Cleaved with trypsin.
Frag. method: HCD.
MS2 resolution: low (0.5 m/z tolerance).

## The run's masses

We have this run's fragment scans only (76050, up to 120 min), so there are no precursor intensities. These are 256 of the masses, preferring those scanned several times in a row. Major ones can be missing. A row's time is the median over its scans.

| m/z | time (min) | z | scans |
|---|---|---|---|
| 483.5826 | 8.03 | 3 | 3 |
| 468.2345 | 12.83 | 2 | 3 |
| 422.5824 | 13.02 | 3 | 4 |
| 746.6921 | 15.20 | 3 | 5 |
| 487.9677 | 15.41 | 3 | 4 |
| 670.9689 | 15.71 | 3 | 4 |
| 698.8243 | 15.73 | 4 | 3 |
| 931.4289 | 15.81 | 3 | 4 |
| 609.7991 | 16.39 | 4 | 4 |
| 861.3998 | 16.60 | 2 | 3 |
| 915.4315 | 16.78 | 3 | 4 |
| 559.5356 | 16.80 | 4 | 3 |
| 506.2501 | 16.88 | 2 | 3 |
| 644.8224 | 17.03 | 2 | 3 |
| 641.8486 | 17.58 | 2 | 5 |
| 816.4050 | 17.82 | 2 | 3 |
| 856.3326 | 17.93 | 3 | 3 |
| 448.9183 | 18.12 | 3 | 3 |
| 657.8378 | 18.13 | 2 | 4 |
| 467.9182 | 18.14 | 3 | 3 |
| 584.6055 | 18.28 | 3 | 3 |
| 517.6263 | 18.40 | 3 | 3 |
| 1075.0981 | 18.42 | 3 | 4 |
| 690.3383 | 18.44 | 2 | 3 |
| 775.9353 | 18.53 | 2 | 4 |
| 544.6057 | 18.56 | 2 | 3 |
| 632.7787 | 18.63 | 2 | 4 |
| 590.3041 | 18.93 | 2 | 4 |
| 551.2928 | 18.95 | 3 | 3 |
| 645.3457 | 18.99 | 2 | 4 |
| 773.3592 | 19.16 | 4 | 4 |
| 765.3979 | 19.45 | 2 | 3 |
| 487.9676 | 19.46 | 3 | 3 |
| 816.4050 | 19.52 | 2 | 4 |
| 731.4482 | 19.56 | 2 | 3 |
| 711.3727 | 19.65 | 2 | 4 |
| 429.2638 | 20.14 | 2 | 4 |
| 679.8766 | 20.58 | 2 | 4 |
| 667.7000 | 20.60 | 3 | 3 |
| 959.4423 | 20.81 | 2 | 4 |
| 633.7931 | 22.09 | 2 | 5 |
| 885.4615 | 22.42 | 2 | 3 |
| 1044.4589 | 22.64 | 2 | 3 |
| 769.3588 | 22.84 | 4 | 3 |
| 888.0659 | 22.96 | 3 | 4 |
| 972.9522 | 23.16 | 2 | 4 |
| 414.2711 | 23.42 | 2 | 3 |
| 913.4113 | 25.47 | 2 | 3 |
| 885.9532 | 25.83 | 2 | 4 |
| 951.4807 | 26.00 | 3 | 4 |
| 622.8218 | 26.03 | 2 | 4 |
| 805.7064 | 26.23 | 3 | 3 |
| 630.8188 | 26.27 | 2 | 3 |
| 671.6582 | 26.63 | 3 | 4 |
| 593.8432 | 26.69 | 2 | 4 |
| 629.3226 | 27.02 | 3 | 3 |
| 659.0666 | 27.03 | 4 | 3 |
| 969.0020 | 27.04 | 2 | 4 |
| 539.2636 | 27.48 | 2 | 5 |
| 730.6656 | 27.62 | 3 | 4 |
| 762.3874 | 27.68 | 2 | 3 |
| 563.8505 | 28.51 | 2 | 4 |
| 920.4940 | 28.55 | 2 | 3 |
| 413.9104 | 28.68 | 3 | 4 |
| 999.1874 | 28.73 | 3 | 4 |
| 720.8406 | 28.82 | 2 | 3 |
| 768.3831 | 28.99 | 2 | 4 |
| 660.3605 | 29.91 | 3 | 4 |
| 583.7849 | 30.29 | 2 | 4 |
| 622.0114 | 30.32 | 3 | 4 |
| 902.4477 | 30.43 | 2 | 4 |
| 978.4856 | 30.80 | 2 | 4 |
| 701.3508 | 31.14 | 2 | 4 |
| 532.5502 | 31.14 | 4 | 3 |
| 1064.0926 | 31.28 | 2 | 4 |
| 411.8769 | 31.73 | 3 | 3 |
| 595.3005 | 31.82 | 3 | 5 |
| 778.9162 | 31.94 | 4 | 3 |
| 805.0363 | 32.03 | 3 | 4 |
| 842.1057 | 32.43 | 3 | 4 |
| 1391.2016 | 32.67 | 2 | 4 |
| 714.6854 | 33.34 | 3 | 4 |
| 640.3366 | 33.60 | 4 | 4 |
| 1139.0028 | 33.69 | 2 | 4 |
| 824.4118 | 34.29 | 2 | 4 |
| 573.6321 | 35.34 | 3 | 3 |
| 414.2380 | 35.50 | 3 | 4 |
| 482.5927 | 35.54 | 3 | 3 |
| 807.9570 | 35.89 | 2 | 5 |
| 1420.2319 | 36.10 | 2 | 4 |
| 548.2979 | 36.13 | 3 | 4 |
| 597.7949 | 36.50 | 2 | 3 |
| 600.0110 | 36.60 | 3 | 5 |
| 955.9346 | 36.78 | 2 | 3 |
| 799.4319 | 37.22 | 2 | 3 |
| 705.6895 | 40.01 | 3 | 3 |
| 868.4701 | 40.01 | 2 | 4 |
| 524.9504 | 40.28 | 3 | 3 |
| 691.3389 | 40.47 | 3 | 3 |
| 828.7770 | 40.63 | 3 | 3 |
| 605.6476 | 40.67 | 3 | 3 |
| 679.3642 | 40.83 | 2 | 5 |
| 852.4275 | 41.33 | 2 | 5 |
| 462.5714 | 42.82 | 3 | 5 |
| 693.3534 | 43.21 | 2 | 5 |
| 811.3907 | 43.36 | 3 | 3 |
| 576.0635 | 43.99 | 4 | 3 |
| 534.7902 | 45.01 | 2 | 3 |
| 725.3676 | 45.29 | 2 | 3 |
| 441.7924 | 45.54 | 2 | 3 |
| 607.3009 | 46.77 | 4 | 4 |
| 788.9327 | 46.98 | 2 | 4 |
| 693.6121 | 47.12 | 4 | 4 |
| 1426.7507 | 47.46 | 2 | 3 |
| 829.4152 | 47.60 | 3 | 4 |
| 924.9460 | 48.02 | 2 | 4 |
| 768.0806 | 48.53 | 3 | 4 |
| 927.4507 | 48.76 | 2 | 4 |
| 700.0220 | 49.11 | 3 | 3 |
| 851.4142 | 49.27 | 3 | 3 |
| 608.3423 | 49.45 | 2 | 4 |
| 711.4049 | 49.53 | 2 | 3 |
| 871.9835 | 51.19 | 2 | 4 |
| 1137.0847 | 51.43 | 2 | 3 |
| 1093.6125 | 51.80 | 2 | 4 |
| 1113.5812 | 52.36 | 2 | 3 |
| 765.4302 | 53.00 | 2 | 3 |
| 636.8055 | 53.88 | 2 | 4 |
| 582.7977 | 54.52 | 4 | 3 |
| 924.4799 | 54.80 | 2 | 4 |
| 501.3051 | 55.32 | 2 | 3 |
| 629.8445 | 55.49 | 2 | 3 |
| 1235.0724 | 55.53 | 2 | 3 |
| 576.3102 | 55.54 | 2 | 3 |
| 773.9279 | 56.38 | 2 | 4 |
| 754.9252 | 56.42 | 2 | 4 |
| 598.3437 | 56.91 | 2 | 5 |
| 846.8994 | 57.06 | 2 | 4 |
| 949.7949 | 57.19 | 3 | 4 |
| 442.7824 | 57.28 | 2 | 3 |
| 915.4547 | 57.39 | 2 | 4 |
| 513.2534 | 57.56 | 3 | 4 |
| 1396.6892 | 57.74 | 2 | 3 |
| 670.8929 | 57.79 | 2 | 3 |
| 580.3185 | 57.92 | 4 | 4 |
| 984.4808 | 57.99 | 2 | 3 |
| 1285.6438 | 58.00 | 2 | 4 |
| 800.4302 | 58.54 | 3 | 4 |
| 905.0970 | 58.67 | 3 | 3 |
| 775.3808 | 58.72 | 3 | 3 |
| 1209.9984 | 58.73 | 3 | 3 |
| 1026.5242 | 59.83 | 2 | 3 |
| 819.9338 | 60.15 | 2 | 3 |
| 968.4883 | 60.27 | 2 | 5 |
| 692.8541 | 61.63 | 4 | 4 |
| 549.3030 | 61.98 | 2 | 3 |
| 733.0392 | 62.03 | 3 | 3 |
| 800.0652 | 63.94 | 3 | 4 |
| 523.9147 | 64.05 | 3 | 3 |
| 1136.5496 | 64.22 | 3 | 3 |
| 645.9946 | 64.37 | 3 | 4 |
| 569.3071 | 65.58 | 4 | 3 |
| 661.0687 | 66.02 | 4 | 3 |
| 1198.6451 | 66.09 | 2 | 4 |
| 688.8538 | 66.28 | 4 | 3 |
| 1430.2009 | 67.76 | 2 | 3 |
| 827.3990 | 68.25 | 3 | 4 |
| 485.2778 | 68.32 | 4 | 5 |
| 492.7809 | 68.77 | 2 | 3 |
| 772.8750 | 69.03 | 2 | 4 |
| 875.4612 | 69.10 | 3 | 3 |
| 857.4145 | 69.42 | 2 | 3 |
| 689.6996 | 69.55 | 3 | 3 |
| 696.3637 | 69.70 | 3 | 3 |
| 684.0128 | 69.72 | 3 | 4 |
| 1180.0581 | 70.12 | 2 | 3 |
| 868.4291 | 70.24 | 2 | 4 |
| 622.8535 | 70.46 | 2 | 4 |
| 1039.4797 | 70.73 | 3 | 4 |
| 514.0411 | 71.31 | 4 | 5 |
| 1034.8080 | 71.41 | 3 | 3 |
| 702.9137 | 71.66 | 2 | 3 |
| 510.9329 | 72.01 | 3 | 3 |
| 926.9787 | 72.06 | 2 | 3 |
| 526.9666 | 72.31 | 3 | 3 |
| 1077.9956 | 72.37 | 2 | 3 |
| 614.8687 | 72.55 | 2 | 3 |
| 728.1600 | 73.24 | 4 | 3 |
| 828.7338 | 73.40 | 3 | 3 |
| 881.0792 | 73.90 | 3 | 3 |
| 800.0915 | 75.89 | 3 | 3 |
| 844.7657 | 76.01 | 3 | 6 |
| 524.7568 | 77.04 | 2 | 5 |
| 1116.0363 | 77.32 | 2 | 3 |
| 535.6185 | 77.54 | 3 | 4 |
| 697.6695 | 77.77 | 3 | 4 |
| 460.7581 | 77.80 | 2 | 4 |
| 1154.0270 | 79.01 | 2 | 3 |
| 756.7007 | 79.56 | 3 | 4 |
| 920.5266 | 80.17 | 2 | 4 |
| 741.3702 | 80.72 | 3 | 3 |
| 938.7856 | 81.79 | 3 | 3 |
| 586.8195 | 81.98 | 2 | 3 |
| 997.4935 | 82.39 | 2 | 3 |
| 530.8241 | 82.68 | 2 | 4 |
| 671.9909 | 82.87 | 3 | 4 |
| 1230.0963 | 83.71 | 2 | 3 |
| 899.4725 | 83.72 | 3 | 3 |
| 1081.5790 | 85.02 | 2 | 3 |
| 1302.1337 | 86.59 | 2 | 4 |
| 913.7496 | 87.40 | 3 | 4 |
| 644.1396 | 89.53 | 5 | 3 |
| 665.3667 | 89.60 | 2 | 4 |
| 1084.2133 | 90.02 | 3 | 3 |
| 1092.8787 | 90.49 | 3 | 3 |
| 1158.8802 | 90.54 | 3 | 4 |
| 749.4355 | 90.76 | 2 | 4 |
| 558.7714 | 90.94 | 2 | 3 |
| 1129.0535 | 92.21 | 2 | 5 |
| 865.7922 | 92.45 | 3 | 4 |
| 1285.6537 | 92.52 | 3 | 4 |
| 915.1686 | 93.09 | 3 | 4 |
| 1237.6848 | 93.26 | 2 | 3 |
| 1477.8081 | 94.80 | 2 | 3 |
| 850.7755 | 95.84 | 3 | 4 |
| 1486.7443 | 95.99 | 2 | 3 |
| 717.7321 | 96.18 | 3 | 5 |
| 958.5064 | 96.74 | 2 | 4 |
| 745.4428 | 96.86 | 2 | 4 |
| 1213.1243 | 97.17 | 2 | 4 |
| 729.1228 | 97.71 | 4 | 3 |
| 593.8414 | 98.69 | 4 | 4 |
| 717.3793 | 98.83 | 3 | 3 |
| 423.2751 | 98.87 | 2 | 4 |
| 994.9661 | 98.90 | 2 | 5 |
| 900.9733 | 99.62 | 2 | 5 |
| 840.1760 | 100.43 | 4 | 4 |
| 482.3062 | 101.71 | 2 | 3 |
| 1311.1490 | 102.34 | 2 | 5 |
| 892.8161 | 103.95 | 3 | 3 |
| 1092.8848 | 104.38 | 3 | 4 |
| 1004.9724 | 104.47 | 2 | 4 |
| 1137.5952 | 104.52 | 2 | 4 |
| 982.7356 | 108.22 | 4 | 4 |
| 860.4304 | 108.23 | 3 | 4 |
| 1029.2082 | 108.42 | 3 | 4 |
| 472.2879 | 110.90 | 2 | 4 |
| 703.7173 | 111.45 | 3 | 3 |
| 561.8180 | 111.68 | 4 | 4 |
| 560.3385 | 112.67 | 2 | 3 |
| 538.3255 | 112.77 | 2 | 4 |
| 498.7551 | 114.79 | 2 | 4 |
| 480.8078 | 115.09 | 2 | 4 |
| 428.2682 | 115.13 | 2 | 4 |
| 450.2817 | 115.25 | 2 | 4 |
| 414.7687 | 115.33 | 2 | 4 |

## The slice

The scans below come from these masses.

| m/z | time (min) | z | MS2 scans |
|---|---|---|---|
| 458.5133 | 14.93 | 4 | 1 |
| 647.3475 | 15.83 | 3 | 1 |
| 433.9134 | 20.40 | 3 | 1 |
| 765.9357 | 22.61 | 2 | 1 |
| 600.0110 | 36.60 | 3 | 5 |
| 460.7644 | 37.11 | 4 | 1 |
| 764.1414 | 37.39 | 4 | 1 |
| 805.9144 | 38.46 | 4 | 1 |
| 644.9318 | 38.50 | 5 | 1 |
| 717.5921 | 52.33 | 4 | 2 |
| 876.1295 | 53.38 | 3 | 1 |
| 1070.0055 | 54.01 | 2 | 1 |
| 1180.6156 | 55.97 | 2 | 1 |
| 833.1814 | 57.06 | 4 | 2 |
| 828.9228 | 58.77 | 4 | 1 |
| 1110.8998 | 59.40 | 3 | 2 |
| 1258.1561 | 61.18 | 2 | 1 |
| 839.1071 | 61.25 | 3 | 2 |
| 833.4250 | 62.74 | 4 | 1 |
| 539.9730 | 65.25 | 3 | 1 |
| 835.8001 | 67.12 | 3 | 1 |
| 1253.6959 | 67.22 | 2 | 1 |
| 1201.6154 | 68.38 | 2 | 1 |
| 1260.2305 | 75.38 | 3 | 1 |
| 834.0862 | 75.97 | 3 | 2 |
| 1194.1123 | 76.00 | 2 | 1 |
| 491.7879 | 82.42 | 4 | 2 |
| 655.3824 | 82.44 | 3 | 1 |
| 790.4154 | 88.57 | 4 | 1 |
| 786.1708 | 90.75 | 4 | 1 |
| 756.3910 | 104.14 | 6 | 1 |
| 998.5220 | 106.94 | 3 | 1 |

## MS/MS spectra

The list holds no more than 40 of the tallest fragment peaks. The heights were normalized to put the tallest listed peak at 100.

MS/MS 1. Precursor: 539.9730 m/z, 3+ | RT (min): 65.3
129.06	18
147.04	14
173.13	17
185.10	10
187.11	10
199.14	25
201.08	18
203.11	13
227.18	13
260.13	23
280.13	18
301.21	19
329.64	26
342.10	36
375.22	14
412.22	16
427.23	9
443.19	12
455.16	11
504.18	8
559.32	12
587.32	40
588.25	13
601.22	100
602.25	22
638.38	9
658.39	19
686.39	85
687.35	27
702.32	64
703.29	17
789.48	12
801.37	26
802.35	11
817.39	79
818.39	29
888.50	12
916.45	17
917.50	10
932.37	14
Explained peaks: 147.04 y1 +K, 260.13 y2 +L, 375.22 y3 +D, 504.18 y4 +E, 601.22 y5 +P, 301.21 y5++, 702.32 y6 +T, 801.37 y7 +V, 932.37 y8 +M, 185.10 b2 +AI, 587.32 b5 +RFV, 686.39 b6 +V, 817.39 b7 +M, 916.45 b8 +V, 129.06 y1-H2O, 559.32 a5, 658.39 a6, 588.25 b5 13C, 602.25 y5 13C, 687.35 b6 13C, 703.29 y6 13C, 802.35 y7 13C, 818.39 b7 13C, 917.50 b8 13C
ID: AIRFVVMVTPEDLK
Probability correct: 99%
Other candidates: none

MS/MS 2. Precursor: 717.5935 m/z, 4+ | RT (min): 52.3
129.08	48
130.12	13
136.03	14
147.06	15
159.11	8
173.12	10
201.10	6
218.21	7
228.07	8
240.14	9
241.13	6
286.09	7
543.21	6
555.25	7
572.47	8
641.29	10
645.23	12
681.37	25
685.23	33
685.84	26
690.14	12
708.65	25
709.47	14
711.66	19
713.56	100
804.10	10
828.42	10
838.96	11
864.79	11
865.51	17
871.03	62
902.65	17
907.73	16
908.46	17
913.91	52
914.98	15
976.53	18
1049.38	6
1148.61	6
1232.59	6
Explained peaks: no ion series assigned
ID: unknown

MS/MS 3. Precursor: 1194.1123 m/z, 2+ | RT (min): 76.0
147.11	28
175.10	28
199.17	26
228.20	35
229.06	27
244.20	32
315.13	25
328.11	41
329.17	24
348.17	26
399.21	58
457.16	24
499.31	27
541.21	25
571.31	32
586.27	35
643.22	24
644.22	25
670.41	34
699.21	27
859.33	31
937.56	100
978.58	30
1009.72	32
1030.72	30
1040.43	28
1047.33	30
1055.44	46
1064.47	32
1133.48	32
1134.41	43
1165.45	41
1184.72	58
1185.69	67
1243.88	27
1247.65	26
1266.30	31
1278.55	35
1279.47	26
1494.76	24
Explained peaks: 175.10 y1 +R, 499.31 y4 +PNL, 586.27 y5 +S, 1055.44 y9, 1184.72 y10 +E, 859.33 y15++, 937.56 y17++ +GV, 1030.72 y19++ +AD, 328.11 b3 +(fo)-TVV, 399.21 b4 +A, 571.31 b6 +DG, 670.41 b7 +V, 699.21 y6 or a8
ID: (fo)-TVVADGVGQGYKEVQEISPNLR
Probability correct: 90%
Other candidates: none

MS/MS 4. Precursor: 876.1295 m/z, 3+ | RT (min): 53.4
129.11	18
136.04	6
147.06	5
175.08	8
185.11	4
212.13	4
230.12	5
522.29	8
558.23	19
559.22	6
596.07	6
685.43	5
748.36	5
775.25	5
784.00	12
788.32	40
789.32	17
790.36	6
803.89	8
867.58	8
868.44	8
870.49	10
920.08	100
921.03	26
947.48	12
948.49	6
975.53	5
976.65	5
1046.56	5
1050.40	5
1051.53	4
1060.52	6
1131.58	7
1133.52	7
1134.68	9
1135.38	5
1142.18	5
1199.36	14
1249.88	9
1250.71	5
Explained peaks: 175.08 y1 +R, 522.29 y4 +PYS, 947.48 y9, 1060.52 y10 +I, 1131.58 y11 +A, 920.08 y17++, 1199.36 y21++, 1249.88 y22++ +T, 230.12 b2 +KT, 788.32 b6, 748.36 b12++, 784.00 b13++ +A, 212.13 b2-H2O, 870.49 precursor-H2O+++, 136.04 Imm-Y, 948.49 y9 13C
ID: KTQWEDPRLQNVAITGPAVPYSR
Probability correct: 90%
Other candidates: none

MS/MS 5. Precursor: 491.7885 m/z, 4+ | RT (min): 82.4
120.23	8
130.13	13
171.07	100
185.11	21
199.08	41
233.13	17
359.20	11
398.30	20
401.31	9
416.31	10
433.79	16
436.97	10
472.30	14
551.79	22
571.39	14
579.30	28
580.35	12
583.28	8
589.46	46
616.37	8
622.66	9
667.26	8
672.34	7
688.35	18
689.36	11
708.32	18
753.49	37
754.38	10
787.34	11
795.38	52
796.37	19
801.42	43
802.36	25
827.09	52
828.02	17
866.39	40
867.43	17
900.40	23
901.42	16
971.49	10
Explained peaks: 416.31 y3 +LRK, 579.30 y4 +Y, 708.32 y5 +E, 795.38 y6 +S, 866.39 y7 +A, 433.79 y7++, 583.28 y10++ +AEV, 753.49 y13++ +GK(ac)L, 827.09 y14++ +F, 551.79 y14+++, 589.46 y15+++ +L, 622.66 y16+++ +V, 199.08 b2 +VV, 130.13 y1-NH3, 900.40 b16-H2O++, 171.07 a2, 398.30 y6++ or y3-H2O, 580.35 y4 13C, 796.37 y6 13C, 867.43 y7 13C
ID: VVLFGK(ac)LAEVASEYLRK
Probability correct: 85%
Other candidates: none

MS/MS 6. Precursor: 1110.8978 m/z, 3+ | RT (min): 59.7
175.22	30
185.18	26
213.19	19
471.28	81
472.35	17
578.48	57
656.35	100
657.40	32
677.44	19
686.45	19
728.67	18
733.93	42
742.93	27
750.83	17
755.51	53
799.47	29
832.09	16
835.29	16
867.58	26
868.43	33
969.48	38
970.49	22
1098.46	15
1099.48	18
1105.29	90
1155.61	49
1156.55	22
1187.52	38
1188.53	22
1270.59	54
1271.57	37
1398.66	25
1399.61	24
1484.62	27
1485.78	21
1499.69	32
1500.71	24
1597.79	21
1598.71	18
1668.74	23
Explained peaks: 175.22 y1 +R, 471.28 y4 +PAK, 656.35 y6 +GQ, 755.51 y7 +V, 868.43 y8 +L, 969.48 y9 +T, 1098.46 y10 +E, 1155.61 y11 +G, 578.48 y11++, 1270.59 y12 +D, 1398.66 y13 +Q, 1499.69 y14 +T, 750.83 y14++, 832.09 y15++ +Y, 867.58 y16++ +A, 213.19 b2 +VL, 1187.52 b11, 686.45 b13++ +PS, 1484.62 b14 +I, 742.93 b14++, 1597.79 b15 +I, 799.47 b15++, 1668.74 b16 +A, 835.29 b16++, 185.18 a2, 472.35 y4 13C, 657.40 y6 13C, 970.49 y9 13C, 1156.55 y11 13C, 1188.53 b11 13C, 1271.57 y12 13C, 1399.61 y13 13C, 1485.78 b14 13C, 1500.71 y14 13C, 1598.71 b15 13C
ID: VLEN(deam)AEGDRTTPSIIAYTQDGETLVGQPAKR
Probability correct: 90%
Other candidates: none

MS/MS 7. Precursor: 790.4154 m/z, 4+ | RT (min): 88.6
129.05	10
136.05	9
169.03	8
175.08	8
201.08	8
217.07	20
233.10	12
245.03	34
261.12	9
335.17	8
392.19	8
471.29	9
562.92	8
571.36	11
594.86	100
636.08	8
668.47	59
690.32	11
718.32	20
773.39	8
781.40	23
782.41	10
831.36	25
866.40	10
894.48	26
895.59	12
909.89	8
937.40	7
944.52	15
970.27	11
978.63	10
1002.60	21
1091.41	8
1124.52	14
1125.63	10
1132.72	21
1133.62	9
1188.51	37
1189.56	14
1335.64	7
Explained peaks: 831.36 y21+++, 201.08 b3++ +RFP, 571.36 b5 +VA, 668.47 b6 +P, 335.17 b6++, 781.40 b7 +L, 894.48 b8 +I, 245.03 y2-NH3, 129.05 a1 or y1-H2O, 1124.52 y19-NH3++ or y19-H2O++, 136.05 Imm-Y, 782.41 b7 13C, 895.59 b8 13C
ID: RFPVAPLIPYPLITKEDIN(deam)AIEM(ox)EEDK
Probability correct: 70%
Other candidates: RFPVAPLIPYPLITKEDINAIEM(ox)EEDK picked at isotope +1, 15%
Deamidation and a 13C precursor both add about 1 Da.

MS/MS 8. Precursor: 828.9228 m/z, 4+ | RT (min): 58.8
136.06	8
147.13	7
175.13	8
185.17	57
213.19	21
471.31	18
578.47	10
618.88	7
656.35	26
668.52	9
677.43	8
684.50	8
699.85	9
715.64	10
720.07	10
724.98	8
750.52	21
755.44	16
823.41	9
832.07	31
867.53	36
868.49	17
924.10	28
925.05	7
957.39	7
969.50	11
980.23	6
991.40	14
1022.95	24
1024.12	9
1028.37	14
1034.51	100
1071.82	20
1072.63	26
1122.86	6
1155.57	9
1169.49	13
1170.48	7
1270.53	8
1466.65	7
Compared with scan 6, this peptide measures about 18.01 Da lighter. Shared peaks include that scan's y7, y8, y9, y11, y11++, y14++, y15++ and y16++. Moved by the same mass, divided by the ion's charge: that scan's b11 to 1169.49, b13++ to 677.43, b14 to 1466.65.
Explained peaks: 175.13 y1 +R, 471.31 y4 +PAK, 656.35 y6 +GQ, 755.44 y7 +V, 868.49 y8 +L, 969.50 y9 +T, 1155.57 y11 +GE, 578.47 y11++, 699.85 y13++ +QD, 750.52 y14++ +T, 832.07 y15++ +Y, 867.53 y16++ +A, 924.10 y17++ +I, 1072.63 y20++ +PSI, 715.64 y20+++, 991.40 y28+++, 1034.51 y29+++ +E, 213.19 b2 +VL, 1169.49 b11, 677.43 b13++ +PS, 1466.65 b14 +I, 724.98 b14-H2O++, 185.17 a2, 823.41 y15-NH3++ or y15-H2O++, 136.06 Imm-Y, 1170.48 b11 13C
ID: VLEN(-nh3)AEGDRTTPSIIAYTQDGETLVGQPAKR
Probability correct: 65%
Other candidates: none

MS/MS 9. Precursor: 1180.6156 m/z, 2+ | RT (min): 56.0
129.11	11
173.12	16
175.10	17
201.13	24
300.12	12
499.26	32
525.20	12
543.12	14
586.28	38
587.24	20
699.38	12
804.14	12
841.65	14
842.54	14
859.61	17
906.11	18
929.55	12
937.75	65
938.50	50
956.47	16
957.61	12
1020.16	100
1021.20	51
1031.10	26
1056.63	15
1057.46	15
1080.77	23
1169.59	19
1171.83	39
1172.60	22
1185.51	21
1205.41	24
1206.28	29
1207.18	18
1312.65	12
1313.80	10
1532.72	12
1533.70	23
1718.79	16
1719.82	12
Compared with scan 3, the neutral mass is about 26.99 Da lighter. Recurring here: that scan's y1, y4, y5, y17++ and y19++.
Explained peaks: 175.10 y1 +R, 499.26 y4 +PNL, 586.28 y5 +S, 1056.63 y9, 1185.51 y10 +E, 1533.70 y13 +GYK, 1718.79 y15 +GQ, 937.75 y17++ +GV, 1031.10 y19++ +AD, 1080.77 y20++ +V, 201.13 b2 +TV, 300.12 b3 +V, 543.12 b6 +ADG, 1532.72 b15, 525.20 b6-H2O, 173.12 a2, 699.38 y6 or b8, 1171.83 precursor-H2O++, 1719.82 y15 13C
ID: TVVADGVGQGYKEVQ(deam)EISPNLR
Probability correct: 85%
Other candidates: none

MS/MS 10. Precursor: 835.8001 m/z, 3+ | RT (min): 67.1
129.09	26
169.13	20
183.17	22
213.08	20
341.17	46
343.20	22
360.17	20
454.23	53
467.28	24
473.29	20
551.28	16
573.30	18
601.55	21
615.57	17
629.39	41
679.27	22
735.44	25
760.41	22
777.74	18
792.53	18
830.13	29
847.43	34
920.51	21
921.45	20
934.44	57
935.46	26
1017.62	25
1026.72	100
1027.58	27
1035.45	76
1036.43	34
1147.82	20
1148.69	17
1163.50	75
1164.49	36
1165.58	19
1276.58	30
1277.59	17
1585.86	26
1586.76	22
Explained peaks: 360.17 y4, 473.29 y5 +I, 629.39 y7 +GV, 760.41 y8 +M, 847.43 y9 +S, 934.44 y10 +S, 1035.45 y11 +T, 1163.50 y12 +Q, 1276.58 y13 +I, 1585.86 y16 +PVL, 1026.72 y21++, 454.23 b4, 551.28 b5 +P, 735.44 b7 +LA, 920.51 b9 +GK, 615.57 b12++ +PVL, 343.20 y4-NH3, 573.30 y12-H2O++, 183.17 a2, 935.46 y10 13C, 1036.43 y11 13C, 1164.49 y12 13C, 1277.59 y13 13C, 1586.76 y16 13C
ID: LPDQPLAGKPVLIQTSSMGVIGGAR
Probability correct: 99%
Other candidates: none

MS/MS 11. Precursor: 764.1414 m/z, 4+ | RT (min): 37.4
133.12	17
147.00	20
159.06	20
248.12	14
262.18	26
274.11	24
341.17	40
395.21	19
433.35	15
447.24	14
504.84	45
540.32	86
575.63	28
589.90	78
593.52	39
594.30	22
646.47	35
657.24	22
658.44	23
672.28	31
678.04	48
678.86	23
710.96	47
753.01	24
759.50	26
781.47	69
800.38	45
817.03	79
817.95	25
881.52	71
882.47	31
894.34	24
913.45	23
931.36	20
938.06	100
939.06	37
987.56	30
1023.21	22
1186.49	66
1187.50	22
Explained peaks: 262.18 y2 +SR, 753.01 y13++, 781.47 y14++ +G, 817.03 y15++ +A, 881.52 y16++ +E, 938.06 y17++ +L, 987.56 y18++ +V, 1023.21 y19++ +A, 894.34 y24+++, 447.24 b7++, 504.84 b8++ +D, 540.32 b9++ +A, 589.90 b10++ +V, 646.47 b11++ +L, 710.96 b12++ +E, 657.24 b18+++, 931.36 b25+++, 759.50 precursor-H2O++++, 159.06 Imm-W
ID: ADWQVRHDAVLEAGGLHIIGTERHESR picked at isotope +1
Probability correct: 90%
Other candidates: none

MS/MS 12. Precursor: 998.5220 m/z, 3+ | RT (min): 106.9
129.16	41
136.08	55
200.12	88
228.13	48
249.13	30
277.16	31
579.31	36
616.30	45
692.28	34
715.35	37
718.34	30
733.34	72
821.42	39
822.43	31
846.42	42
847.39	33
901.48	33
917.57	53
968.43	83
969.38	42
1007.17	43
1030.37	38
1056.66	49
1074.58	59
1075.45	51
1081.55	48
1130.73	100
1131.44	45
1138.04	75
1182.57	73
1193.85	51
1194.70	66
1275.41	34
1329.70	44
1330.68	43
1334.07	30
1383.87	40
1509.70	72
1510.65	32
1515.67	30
Explained peaks: 579.31 y4, 692.28 y5 +L, 821.42 y6 +E, 968.43 y7 +F, 1081.55 y8 +L, 1182.57 y9 +T, 1329.70 y10 +F, 1515.67 y12 +DA, 901.48 y16++, 1074.58 y20++, 1131.44 y21++ +I, 277.16 b2 +LY, 733.34 b6, 846.42 b7 +I, 917.57 b8 +A, 616.30 b5-H2O, 715.35 b6-H2O, 249.13 a2, 136.08 Imm-Y, 969.38 y7 13C, 1330.68 y10 13C
ID: LYNDKVIAGFAGGTADAFTLFELFERK
Probability correct: 99%
Other candidates: none

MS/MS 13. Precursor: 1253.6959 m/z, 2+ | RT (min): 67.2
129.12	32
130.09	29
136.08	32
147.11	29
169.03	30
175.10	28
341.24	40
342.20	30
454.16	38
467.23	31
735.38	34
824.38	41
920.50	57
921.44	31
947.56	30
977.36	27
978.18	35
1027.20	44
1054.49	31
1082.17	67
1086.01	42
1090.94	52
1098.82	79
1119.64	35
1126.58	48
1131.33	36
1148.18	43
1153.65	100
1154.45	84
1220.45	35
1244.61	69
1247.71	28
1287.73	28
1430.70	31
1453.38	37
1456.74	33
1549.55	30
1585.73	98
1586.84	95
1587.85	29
Explained peaks: 175.10 y1 +R, 1585.73 y16, 978.18 y20++, 1090.94 y22++ +QP, 1148.18 y23++ +D, 454.16 b4, 735.38 b7 +PLA, 920.50 b9 +GK, 921.44 b9 13C, 1586.84 y16 13C
ID: LPDQPLAGKPVLIQTSSMGVIGGAR picked at isotope +1
Probability correct: 80%
Other candidates: none

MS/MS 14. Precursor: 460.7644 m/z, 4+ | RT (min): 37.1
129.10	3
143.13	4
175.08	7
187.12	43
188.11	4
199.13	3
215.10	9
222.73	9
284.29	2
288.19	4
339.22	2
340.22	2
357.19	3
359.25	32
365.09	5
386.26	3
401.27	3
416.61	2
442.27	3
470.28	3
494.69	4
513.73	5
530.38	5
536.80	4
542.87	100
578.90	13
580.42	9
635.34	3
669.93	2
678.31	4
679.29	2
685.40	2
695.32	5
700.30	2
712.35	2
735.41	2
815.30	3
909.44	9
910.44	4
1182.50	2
Explained peaks: 175.08 y1 +R, 288.19 y2 +I, 222.73 y3++ +R, 359.25 y6++ +TGD, 416.61 y7++ +D, 494.69 y9++ +GV, 530.38 y10++ +A, 578.90 y11++ +P, 386.26 y11+++, 635.34 y12++ +I, 513.73 y14+++ +VK(ac), 542.87 y15+++ +S, 580.42 y16+++ +L, 215.10 b2 +TL, 401.27 b4 +SV, 909.44 b9, 815.30 y7-NH3, 187.12 a2, 910.44 b9 13C
ID: TLSVK(ac)IPAGVDTGDRIR
Probability correct: 85%
Other candidates: none

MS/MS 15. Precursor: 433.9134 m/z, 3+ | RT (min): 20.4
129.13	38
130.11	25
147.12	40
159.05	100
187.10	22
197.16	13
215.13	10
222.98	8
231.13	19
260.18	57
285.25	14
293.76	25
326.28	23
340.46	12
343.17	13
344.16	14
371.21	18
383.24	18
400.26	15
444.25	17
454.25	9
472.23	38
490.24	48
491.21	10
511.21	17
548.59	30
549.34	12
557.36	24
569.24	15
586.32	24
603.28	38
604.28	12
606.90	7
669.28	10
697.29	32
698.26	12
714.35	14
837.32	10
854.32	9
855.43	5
Explained peaks: 147.12 y1 +K, 260.18 y2 +L, 490.24 y4 +TE, 603.28 y5 +L, 557.36 y9++, 606.90 y10++ +V, 187.10 b2 +SV, 343.17 b3 +R, 472.23 b4 +E, 569.24 b5 +P, 285.25 b5++, 697.29 b6 +Q, 129.13 y1-H2O, 371.21 y3-H2O, 586.32 y5-NH3, 714.35 y6-NH3, 454.25 b4-H2O, 159.05 a2, 444.25 a4, 491.21 y4 13C, 604.28 y5 13C, 698.26 b6 13C
ID: SVREPQLTELK
Probability correct: 99%
Other candidates: none

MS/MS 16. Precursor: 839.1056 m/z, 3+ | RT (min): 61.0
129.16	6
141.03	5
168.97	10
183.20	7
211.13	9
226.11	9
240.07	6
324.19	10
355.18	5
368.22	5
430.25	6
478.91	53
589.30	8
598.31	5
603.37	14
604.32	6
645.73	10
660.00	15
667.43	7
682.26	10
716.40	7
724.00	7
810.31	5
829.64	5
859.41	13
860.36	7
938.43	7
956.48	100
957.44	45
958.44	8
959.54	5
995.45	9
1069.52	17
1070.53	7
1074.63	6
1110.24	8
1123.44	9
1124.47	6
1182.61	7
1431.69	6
Explained peaks: 859.41 y9, 430.25 y9++, 956.48 y10 +P, 478.91 y10++, 1069.52 y11 +L, 1182.61 y12 +L, 1074.63 y21++, 1110.24 y22++ +A, 226.11 b3 +GAP, 368.22 b5 +AA, 598.31 b7 +DD, 995.45 b11, 1123.44 b12 +Q, 667.43 b14++ +PL, 724.00 b15++ +L, 938.43 y10-H2O, 860.36 y9 13C, 957.44 y10 13C, 1070.53 y11 13C, 1124.47 b12 13C
ID: GAPAADDDKGPQPLLLPPSTALDGAK
Probability correct: 90%
Other candidates: none

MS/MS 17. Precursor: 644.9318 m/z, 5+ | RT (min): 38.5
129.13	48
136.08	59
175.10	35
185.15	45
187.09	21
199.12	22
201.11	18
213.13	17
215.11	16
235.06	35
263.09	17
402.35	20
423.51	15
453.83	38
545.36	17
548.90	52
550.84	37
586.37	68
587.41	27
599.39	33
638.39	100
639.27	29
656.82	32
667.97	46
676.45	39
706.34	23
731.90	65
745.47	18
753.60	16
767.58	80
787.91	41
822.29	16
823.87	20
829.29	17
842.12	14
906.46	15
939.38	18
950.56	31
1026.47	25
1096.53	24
Explained peaks: 175.10 y1 +R, 829.29 y6, 1096.53 y9 +PGL, 548.90 y9++, 599.39 y10++ +T, 656.82 y11++ +D, 706.34 y12++ +V, 787.91 y13++ +Y, 676.45 b6, 550.84 b10++, 586.37 b11++ +A, 667.97 b12++ +Y, 731.90 b13++ +Q, 767.58 b14++ +A, 823.87 b15++ +I, 545.36 b5-H2O, 1026.47 b9-NH3, 136.08 Imm-Y
ID: HRIVGIHTEGAYQAIYVDTPGLHMEEKR
Probability correct: 99%
Other candidates: none

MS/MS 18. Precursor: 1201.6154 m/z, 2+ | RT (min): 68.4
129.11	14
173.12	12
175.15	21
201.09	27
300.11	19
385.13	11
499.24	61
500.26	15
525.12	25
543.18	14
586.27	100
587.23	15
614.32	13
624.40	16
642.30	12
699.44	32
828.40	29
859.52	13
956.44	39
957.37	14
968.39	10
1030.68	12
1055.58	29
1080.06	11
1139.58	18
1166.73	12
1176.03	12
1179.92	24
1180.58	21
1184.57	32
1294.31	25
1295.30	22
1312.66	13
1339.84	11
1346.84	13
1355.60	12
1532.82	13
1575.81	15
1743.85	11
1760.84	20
Compared with scan 3, this peptide measures about 15.01 Da heavier. The peaks in common include that scan's y1, y4, y5, y9 and y10.
Explained peaks: 175.15 y1 +R, 499.24 y4 +PNL, 586.27 y5 +S, 699.44 y6 +I, 828.40 y7 +E, 956.44 y8 +Q, 1055.58 y9 +V, 1184.57 y10 +E, 1355.60 y11 +K(carb), 1575.81 y13 +GY, 1760.84 y15 +GQ, 201.09 b2 +TV, 300.11 b3 +V, 543.18 b6 +ADG, 642.30 b7 +V, 385.13 y3-NH3, 1743.85 y15-NH3, 525.12 b6-H2O, 624.40 b7-H2O, 173.12 a2, 614.32 a7, 500.26 y4 13C, 587.23 y5 13C, 957.37 y8 13C
ID: TVVADGVGQGYK(carb)EVQEISPNLR
Probability correct: 90%
Other candidates: none

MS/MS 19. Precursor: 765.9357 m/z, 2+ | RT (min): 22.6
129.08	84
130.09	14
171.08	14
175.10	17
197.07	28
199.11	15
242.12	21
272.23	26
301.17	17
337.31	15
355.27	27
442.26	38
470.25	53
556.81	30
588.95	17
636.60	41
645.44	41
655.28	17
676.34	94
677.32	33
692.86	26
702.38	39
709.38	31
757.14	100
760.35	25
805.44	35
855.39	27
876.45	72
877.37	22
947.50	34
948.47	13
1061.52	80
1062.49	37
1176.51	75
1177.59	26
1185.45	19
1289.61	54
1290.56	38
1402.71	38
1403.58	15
Explained peaks: 676.34 y5, 805.44 y6 +E, 876.45 y7 +A, 947.50 y8 +A, 1061.52 y9 +N, 1176.51 y10 +D, 588.95 y10++, 1289.61 y11 +L, 645.44 y11++, 1402.71 y12 +L, 702.38 y12++, 242.12 b2 +KL, 355.27 b3 +L, 470.25 b4 +D, 655.28 b6 +NA, 855.39 b8 +AE, 129.08 y1-H2O, 337.31 b3-H2O, 709.38 b7-NH3, 442.26 a4, 692.86 b12++ or y12-H2O++, 757.14 precursor-H2O++, 677.32 y5 13C, 877.37 y7 13C, 948.47 y8 13C, 1062.49 y9 13C, 1177.59 y10 13C, 1290.56 y11 13C, 1403.58 y12 13C
ID: KLLDNAAEPYRIK
Probability correct: 99%
Other candidates: none

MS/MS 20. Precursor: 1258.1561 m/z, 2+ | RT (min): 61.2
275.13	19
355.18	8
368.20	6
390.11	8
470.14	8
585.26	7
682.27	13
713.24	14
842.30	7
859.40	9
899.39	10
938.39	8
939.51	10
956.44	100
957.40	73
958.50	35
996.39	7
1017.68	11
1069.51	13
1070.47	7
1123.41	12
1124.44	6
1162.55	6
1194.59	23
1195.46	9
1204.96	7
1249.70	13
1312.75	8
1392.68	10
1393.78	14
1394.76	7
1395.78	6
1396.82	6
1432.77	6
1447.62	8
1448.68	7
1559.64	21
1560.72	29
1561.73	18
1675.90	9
Same neutral mass as scan 16, at another charge and at about the same time. Shared peaks include that scan's b5, b12, y9, y10 and y11.
Explained peaks: 275.13 y3 +GAK, 390.11 y4 +D, 859.40 y9, 956.44 y10 +P, 1069.51 y11 +L, 1392.68 y14 +PLL, 1194.59 y24++, 368.20 b5, 713.24 b8 +DDD, 1123.41 b12, 1559.64 b16, 842.30 y9-NH3, 938.39 y10-H2O, 939.51 y10-NH3, 957.40 y10 13C, 1070.47 y11 13C, 1124.44 b12 13C
ID: GAPAADDDKGPQPLLLPPSTALDGAK
Probability correct: 90%
Other candidates: none

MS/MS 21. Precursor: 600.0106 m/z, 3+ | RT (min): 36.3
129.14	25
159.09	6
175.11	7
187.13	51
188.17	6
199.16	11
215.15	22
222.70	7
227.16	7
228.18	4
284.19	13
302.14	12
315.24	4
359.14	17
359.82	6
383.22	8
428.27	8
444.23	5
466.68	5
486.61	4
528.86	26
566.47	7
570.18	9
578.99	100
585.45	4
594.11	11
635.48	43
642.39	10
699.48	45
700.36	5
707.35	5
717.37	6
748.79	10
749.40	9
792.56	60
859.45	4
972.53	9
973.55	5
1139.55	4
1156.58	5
Compared with scan 14, this peptide measures about 42.02 Da lighter. Recurring here: that scan's b2, y1, y3++, y6++, y11++ and y12++. Shifted by that mass, divided by the ion's charge: scan 14's y15+++ to 528.86, y16+++ to 566.47.
Explained peaks: 175.11 y1 +R, 444.23 y3 +RI, 222.70 y3++, 717.37 y6 +TGD, 359.14 y6++, 1156.58 y11, 578.99 y11++, 635.48 y12++ +I, 699.48 y13++ +K, 748.79 y14++ +V, 792.56 y15++ +S, 528.86 y15+++, 566.47 y16+++ +L, 215.15 b2 +TL, 302.14 b3 +S, 642.39 b6 +VKI, 1139.55 y11-NH3, 284.19 b3-H2O, 383.22 b4-H2O, 187.13 a2, 570.18 y11-NH3++ or y11-H2O++, 594.11 precursor-H2O+++
ID: TLSVKIPAGVDTGDRIR
Probability correct: 99%
Other candidates: none

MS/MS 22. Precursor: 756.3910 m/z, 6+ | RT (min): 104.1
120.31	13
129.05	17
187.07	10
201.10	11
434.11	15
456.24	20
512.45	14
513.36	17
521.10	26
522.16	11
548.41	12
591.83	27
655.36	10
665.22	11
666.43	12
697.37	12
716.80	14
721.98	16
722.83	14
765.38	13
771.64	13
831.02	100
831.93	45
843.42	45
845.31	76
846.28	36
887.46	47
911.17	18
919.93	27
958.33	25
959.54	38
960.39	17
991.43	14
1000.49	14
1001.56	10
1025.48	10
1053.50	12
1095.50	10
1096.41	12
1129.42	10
Explained peaks: 434.11 y4, 521.10 y5 +S, 845.31 y8 +PVQ, 958.33 y9 +L, 1095.50 y10 +H, 548.41 y10++, 721.98 y13++ +SFL, 919.93 y24+++, 843.42 b7, 1053.50 b9 +PI, 591.83 b10++ +E, 665.22 b11++ +F, 831.02 b14++ +TDD, 887.46 b15++ +I, 959.54 b24+++, 1025.48 a9, 522.16 y5 13C, 846.28 y8 13C
ID: IRFTTSHPIEFTDDIIEVYRDTPELVSFLHLPVQSGSDR picked at isotope +3
Probability correct: 90%
Other candidates: none

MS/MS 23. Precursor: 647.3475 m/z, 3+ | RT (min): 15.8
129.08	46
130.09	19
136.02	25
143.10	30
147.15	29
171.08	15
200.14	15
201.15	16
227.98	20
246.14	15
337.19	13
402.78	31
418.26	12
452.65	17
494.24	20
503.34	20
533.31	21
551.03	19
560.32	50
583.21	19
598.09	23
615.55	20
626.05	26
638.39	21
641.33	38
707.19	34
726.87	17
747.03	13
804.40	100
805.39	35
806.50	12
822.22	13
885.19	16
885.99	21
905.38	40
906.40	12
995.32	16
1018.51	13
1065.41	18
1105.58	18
Explained peaks: 147.15 y1 +K, 246.14 y2 +V, 804.40 y7, 402.78 y7++, 905.38 y8 +T, 1018.51 y9 +L, 1105.58 y10 +S, 171.08 b2 +AV, 227.98 b3 +G, 494.24 b5 +HE, 418.26 b8++ +VNK, 129.08 y1-H2O, 452.65 b9-H2O++, 143.10 a2, 200.14 a3, 337.19 a4, 707.19 y6 or b7, 641.33 precursor-H2O+++, 805.39 y7 13C, 906.40 y8 13C
ID: AVGHEVNKSLTPGQEFVK
Probability correct: 99%
Other candidates: none

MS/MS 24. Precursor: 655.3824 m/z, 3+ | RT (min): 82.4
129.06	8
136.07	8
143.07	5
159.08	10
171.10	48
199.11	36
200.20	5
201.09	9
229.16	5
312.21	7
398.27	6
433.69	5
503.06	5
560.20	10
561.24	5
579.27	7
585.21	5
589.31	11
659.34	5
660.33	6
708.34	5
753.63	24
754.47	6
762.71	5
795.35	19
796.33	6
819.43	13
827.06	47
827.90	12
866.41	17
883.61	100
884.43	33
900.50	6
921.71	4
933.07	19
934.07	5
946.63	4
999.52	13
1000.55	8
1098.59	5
Explained peaks: 579.27 y4, 708.34 y5 +E, 795.35 y6 +S, 866.41 y7 +A, 433.69 y7++, 753.63 y13++, 827.06 y14++ +F, 883.61 y15++ +L, 589.31 y15+++, 933.07 y16++ +V, 199.11 b2 +VV, 312.21 b3 +L, 999.52 b9, 1098.59 b10 +V, 585.21 b11++ +A, 129.06 y1-H2O, 900.50 b16-H2O++, 171.10 a2, 136.07 Imm-Y, 796.33 y6 13C, 1000.55 b9 13C
ID: VVLFGK(ac)LAEVASEYLRK
Probability correct: 45%
Other candidates: none

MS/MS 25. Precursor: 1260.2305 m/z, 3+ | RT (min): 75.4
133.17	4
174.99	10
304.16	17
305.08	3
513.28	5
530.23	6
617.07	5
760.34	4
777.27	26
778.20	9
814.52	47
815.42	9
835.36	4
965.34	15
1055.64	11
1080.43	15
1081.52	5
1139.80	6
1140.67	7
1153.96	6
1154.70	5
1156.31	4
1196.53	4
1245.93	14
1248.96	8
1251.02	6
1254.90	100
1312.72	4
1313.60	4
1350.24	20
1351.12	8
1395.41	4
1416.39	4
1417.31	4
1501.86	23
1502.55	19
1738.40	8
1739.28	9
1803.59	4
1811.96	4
Explained peaks: 174.99 y1 +R, 304.16 y2 +E, 530.23 y4 +PE, 617.07 y5 +S, 835.36 y7 +AF, 1080.43 y9 +NM, 814.52 y13++, 1055.64 y17++, 1501.86 y25++, 1811.96 y31++, 777.27 b7, 1154.70 b10 +ITY, 1312.72 b12 +GT, 1350.24 b23++, 513.28 y4-NH3, 760.34 b7-NH3, 965.34 y16-NH3++ or y16-H2O++, 1738.40 b30++ or y30-H2O++, 778.20 b7 13C, 1081.52 y9 13C
ID: REAYAADITYGTNNEYGFDYLRDNMAFSPEER
Probability correct: 90%
Other candidates: none

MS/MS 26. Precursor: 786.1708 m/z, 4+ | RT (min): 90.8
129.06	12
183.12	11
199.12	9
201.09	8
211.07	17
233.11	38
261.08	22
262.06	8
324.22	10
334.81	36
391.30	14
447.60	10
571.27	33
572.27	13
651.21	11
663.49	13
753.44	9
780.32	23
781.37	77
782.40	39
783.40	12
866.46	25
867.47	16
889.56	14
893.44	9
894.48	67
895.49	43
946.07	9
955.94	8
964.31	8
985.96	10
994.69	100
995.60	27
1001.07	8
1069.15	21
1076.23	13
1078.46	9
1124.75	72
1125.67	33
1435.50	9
Explained peaks: 651.21 y5, 780.32 y6 +E, 893.44 y7 +I, 964.31 y8 +A, 1078.46 y9 +N, 1435.50 y12 +EDI, 889.56 y15++ +ITK, 946.07 y16++ +L, 994.69 y17++ +P, 663.49 y17+++, 1076.23 y18++ +Y, 1124.75 y19++ +P, 201.09 b3++ +RFP, 571.27 b5 +VA, 334.81 b6++ +P, 781.37 b7 +L, 894.48 b8 +I, 753.44 a7, 866.46 a8, 129.06 a1 or y1-H2O, 391.30 y3 or b7++, 447.60 b8++ or y7++, 985.96 y17-NH3++ or y17-H2O++, 572.27 b5 13C, 895.49 b8 13C
ID: RFPVAPLIPYPLITKEDINAIEMEEDK
Probability correct: 99%
Other candidates: none

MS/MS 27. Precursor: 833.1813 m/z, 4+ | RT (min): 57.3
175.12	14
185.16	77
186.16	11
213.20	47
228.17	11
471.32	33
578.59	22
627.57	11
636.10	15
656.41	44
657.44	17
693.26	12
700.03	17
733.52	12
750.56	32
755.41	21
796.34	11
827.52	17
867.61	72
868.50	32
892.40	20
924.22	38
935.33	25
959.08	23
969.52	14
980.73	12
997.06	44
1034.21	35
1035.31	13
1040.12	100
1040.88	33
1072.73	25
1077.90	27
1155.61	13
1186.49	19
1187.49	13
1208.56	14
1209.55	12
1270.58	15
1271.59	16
Against scan 6, the neutral mass is about 0.98 Da lighter. Shared peaks include scan 6's y6, y7, y8, y9, y11, y12, y14++ and y16++.
Explained peaks: 175.12 y1 +R, 471.32 y4 +PAK, 656.41 y6 +GQ, 755.41 y7 +V, 868.50 y8 +L, 969.52 y9 +T, 1155.61 y11 +GE, 1270.58 y12 +D, 636.10 y12++, 700.03 y13++ +Q, 750.56 y14++ +T, 867.61 y16++ +AY, 924.22 y17++ +I, 980.73 y18++ +I, 1072.73 y20++ +PS, 892.40 y25+++, 935.33 y26+++ +E, 959.08 y27+++ +A, 997.06 y28+++ +N, 1040.12 y29+++ +E, 1077.90 y30+++ +L, 213.20 b2 +VL, 1186.49 b11, 185.16 a2, 578.59 y11++ or y16+++, 657.44 y6 13C, 1187.49 b11 13C
ID: VLENAEGDRTTPSIIAYTQDGETLVGQPAKR
Probability correct: 99%
Other candidates: none

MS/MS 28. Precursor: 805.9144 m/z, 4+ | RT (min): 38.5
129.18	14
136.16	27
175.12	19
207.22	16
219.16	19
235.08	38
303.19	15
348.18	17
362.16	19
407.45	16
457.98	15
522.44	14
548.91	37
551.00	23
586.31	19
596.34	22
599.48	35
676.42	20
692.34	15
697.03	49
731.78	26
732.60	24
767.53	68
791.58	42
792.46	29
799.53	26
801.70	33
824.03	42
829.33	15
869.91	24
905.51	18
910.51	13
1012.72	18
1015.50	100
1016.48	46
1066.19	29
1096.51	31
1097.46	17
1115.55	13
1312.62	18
Same neutral mass as scan 17, at another charge and at about the same time. Recurring here: scan 17's b13++, b14++, b15++, y1, y6, y9, y9++ and y10++.
Explained peaks: 175.12 y1 +R, 303.19 y2 +K, 692.34 y5 +MEE, 829.33 y6 +H, 1096.51 y9 +PGL, 548.91 y9++, 599.48 y10++ +T, 1312.62 y11 +D, 676.42 b6, 457.98 b8++ +HT, 522.44 b9++ +E, 551.00 b10++ +G, 586.31 b11++ +A, 731.78 b13++ +YQ, 767.53 b14++ +A, 824.03 b15++ +I, 905.51 b16++ +Y, 1012.72 b18++ +VD, 407.45 b7++ or b3, 801.70 precursor-H2O++++, 136.16 Imm-Y, 1097.46 y9 13C
ID: HRIVGIHTEGAYQAIYVDTPGLHMEEKR
Probability correct: 99%
Other candidates: none

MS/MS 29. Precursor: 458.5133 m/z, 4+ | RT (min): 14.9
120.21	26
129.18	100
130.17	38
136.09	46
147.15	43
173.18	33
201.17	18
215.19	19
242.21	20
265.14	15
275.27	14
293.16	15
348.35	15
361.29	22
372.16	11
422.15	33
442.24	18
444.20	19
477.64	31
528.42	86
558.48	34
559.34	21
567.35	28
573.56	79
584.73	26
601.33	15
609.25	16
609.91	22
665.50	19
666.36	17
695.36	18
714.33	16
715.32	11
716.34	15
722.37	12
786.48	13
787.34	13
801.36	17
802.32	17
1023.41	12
Explained peaks: 147.15 y1 +K, 275.27 y2 +K, 558.48 y5 +GIL, 695.36 y6 +H, 348.35 y6++, 422.15 y7++ +F, 609.91 y10++ +TFQ, 573.56 y14+++, 215.19 b2 +LT, 714.33 b6, 722.37 b12++, 129.18 y1-H2O, 120.21 Imm-F
ID: LTNRQTFQFHGILKK
Probability correct: 99%
Other candidates: none

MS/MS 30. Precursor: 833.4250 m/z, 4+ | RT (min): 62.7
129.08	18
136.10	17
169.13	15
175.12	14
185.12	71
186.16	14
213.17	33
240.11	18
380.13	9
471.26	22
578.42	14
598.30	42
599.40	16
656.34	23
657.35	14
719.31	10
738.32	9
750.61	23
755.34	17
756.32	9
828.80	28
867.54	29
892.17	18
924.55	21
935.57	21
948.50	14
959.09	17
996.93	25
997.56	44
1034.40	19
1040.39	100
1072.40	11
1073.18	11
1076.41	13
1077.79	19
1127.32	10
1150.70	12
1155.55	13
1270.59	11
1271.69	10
Same neutral mass as scan 6, at another charge, but 3 min later. Shared peaks include that scan's y4, y6, y7, y11, y11++, y12, y14++ and y16++.
Explained peaks: 175.12 y1 +R, 471.26 y4 +PAK, 656.34 y6 +GQ, 755.34 y7 +V, 1155.55 y11, 578.42 y11++, 1270.59 y12 +D, 750.61 y14++ +TQ, 867.54 y16++ +AY, 892.17 y25+++, 959.09 y27+++ +AE, 997.56 y28+++ +N(deam), 1040.39 y29+++ +E, 213.17 b2 +VL, 738.32 y7-NH3, 185.12 a2, 136.10 Imm-Y, 756.32 y7 13C, 1271.69 y12 13C
ID: VLEN(deam)AEGDRTTPSIIAYTQDGETLVGQPAKR
Probability correct: 60%
Other candidates: VLENAEGDRTTPSIIAYTQ(deam)DGETLVGQPAKR, 20%; VLENAEGDR(cit)TTPSIIAYTQDGETLVGQPAKR, 5%
The site of the modification is ambiguous.

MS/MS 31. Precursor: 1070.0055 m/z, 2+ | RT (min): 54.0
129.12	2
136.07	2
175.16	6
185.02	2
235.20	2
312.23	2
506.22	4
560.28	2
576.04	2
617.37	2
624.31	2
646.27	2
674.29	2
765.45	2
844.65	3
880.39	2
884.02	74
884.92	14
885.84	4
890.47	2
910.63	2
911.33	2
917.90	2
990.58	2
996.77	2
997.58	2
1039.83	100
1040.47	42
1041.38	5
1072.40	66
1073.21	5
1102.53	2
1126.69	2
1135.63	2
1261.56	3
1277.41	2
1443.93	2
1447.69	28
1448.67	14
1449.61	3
Explained peaks: no ion series assigned
ID: not identified

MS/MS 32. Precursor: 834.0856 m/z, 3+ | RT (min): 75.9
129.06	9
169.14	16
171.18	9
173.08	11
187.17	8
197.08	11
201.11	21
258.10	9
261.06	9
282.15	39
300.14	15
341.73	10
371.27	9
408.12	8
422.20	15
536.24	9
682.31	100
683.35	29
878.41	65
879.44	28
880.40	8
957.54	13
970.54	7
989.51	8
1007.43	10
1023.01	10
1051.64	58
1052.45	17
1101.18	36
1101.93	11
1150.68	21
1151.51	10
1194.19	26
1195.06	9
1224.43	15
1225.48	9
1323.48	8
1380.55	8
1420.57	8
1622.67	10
Explained peaks: 422.20 y3 +FQK, 682.31 y5 +PY, 341.73 y5++, 878.41 y7 +PV, 1007.43 y8 +E, 957.54 y15++, 1023.01 y16++ +M, 1051.64 y17++ +G, 1101.18 y18++ +V, 1150.68 y19++ +V, 1194.19 y20++ +S, 201.11 b2 +IS, 300.14 b3 +V, 1380.55 b12, 1622.67 b14 +LE, 129.06 y1-H2O, 258.10 y2-NH3, 989.51 y8-H2O, 282.15 b3-H2O, 173.08 a2, 371.27 a4, 683.35 y5 13C, 879.44 y7 13C
ID: ISVVGMYRN(deam)EETLEPVPYFQK
Probability correct: 95%
Other candidates: none

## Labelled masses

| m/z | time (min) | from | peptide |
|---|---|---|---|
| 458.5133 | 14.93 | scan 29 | LTNRQTFQFHGILKK |
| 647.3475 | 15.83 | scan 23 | AVGHEVNKSLTPGQEFVK |
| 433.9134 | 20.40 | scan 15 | SVREPQLTELK |
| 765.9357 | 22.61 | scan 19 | KLLDNAAEPYRIK |
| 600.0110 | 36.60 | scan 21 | TLSVKIPAGVDTGDRIR |
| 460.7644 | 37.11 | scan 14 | TLSVK(ac)IPAGVDTGDRIR |
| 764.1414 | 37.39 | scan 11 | ADWQVRHDAVLEAGGLHIIGTERHESR picked at isotope +1 |
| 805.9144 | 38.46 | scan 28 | HRIVGIHTEGAYQAIYVDTPGLHMEEKR |
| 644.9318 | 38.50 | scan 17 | HRIVGIHTEGAYQAIYVDTPGLHMEEKR |
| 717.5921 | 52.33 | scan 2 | no label |
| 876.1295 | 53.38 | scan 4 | KTQWEDPRLQNVAITGPAVPYSR |
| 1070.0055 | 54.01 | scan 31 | no label |
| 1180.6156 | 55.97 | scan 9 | TVVADGVGQGYKEVQ(deam)EISPNLR |
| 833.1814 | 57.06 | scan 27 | VLENAEGDRTTPSIIAYTQDGETLVGQPAKR |
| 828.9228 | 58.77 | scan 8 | VLEN(-nh3)AEGDRTTPSIIAYTQDGETLVGQPAKR (uncertain) |
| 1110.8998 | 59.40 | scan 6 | VLEN(deam)AEGDRTTPSIIAYTQDGETLVGQPAKR |
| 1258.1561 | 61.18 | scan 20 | GAPAADDDKGPQPLLLPPSTALDGAK |
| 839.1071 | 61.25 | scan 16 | GAPAADDDKGPQPLLLPPSTALDGAK |
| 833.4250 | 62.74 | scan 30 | VLEN(deam)AEGDRTTPSIIAYTQDGETLVGQPAKR (site uncertain) |
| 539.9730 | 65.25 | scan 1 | AIRFVVMVTPEDLK |
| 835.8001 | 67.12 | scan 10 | LPDQPLAGKPVLIQTSSMGVIGGAR |
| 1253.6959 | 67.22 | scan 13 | LPDQPLAGKPVLIQTSSMGVIGGAR picked at isotope +1 (uncertain) |
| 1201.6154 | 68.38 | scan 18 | TVVADGVGQGYK(carb)EVQEISPNLR |
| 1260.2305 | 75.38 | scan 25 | REAYAADITYGTNNEYGFDYLRDNMAFSPEER |
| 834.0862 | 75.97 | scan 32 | ISVVGMYRN(deam)EETLEPVPYFQK |
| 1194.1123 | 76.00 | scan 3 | (fo)-TVVADGVGQGYKEVQEISPNLR |
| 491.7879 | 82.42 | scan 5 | VVLFGK(ac)LAEVASEYLRK |
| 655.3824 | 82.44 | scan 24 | VVLFGK(ac)LAEVASEYLRK (only a guess) |
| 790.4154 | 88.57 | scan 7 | RFPVAPLIPYPLITKEDIN(deam)AIEM(ox)EEDK (uncertain) |
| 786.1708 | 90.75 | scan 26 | RFPVAPLIPYPLITKEDINAIEMEEDK |
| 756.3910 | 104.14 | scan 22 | IRFTTSHPIEFTDDIIEVYRDTPELVSFLHLPVQSGSDR picked at isotope +3 |
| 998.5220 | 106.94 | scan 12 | LYNDKVIAGFAGGTADAFTLFELFERK |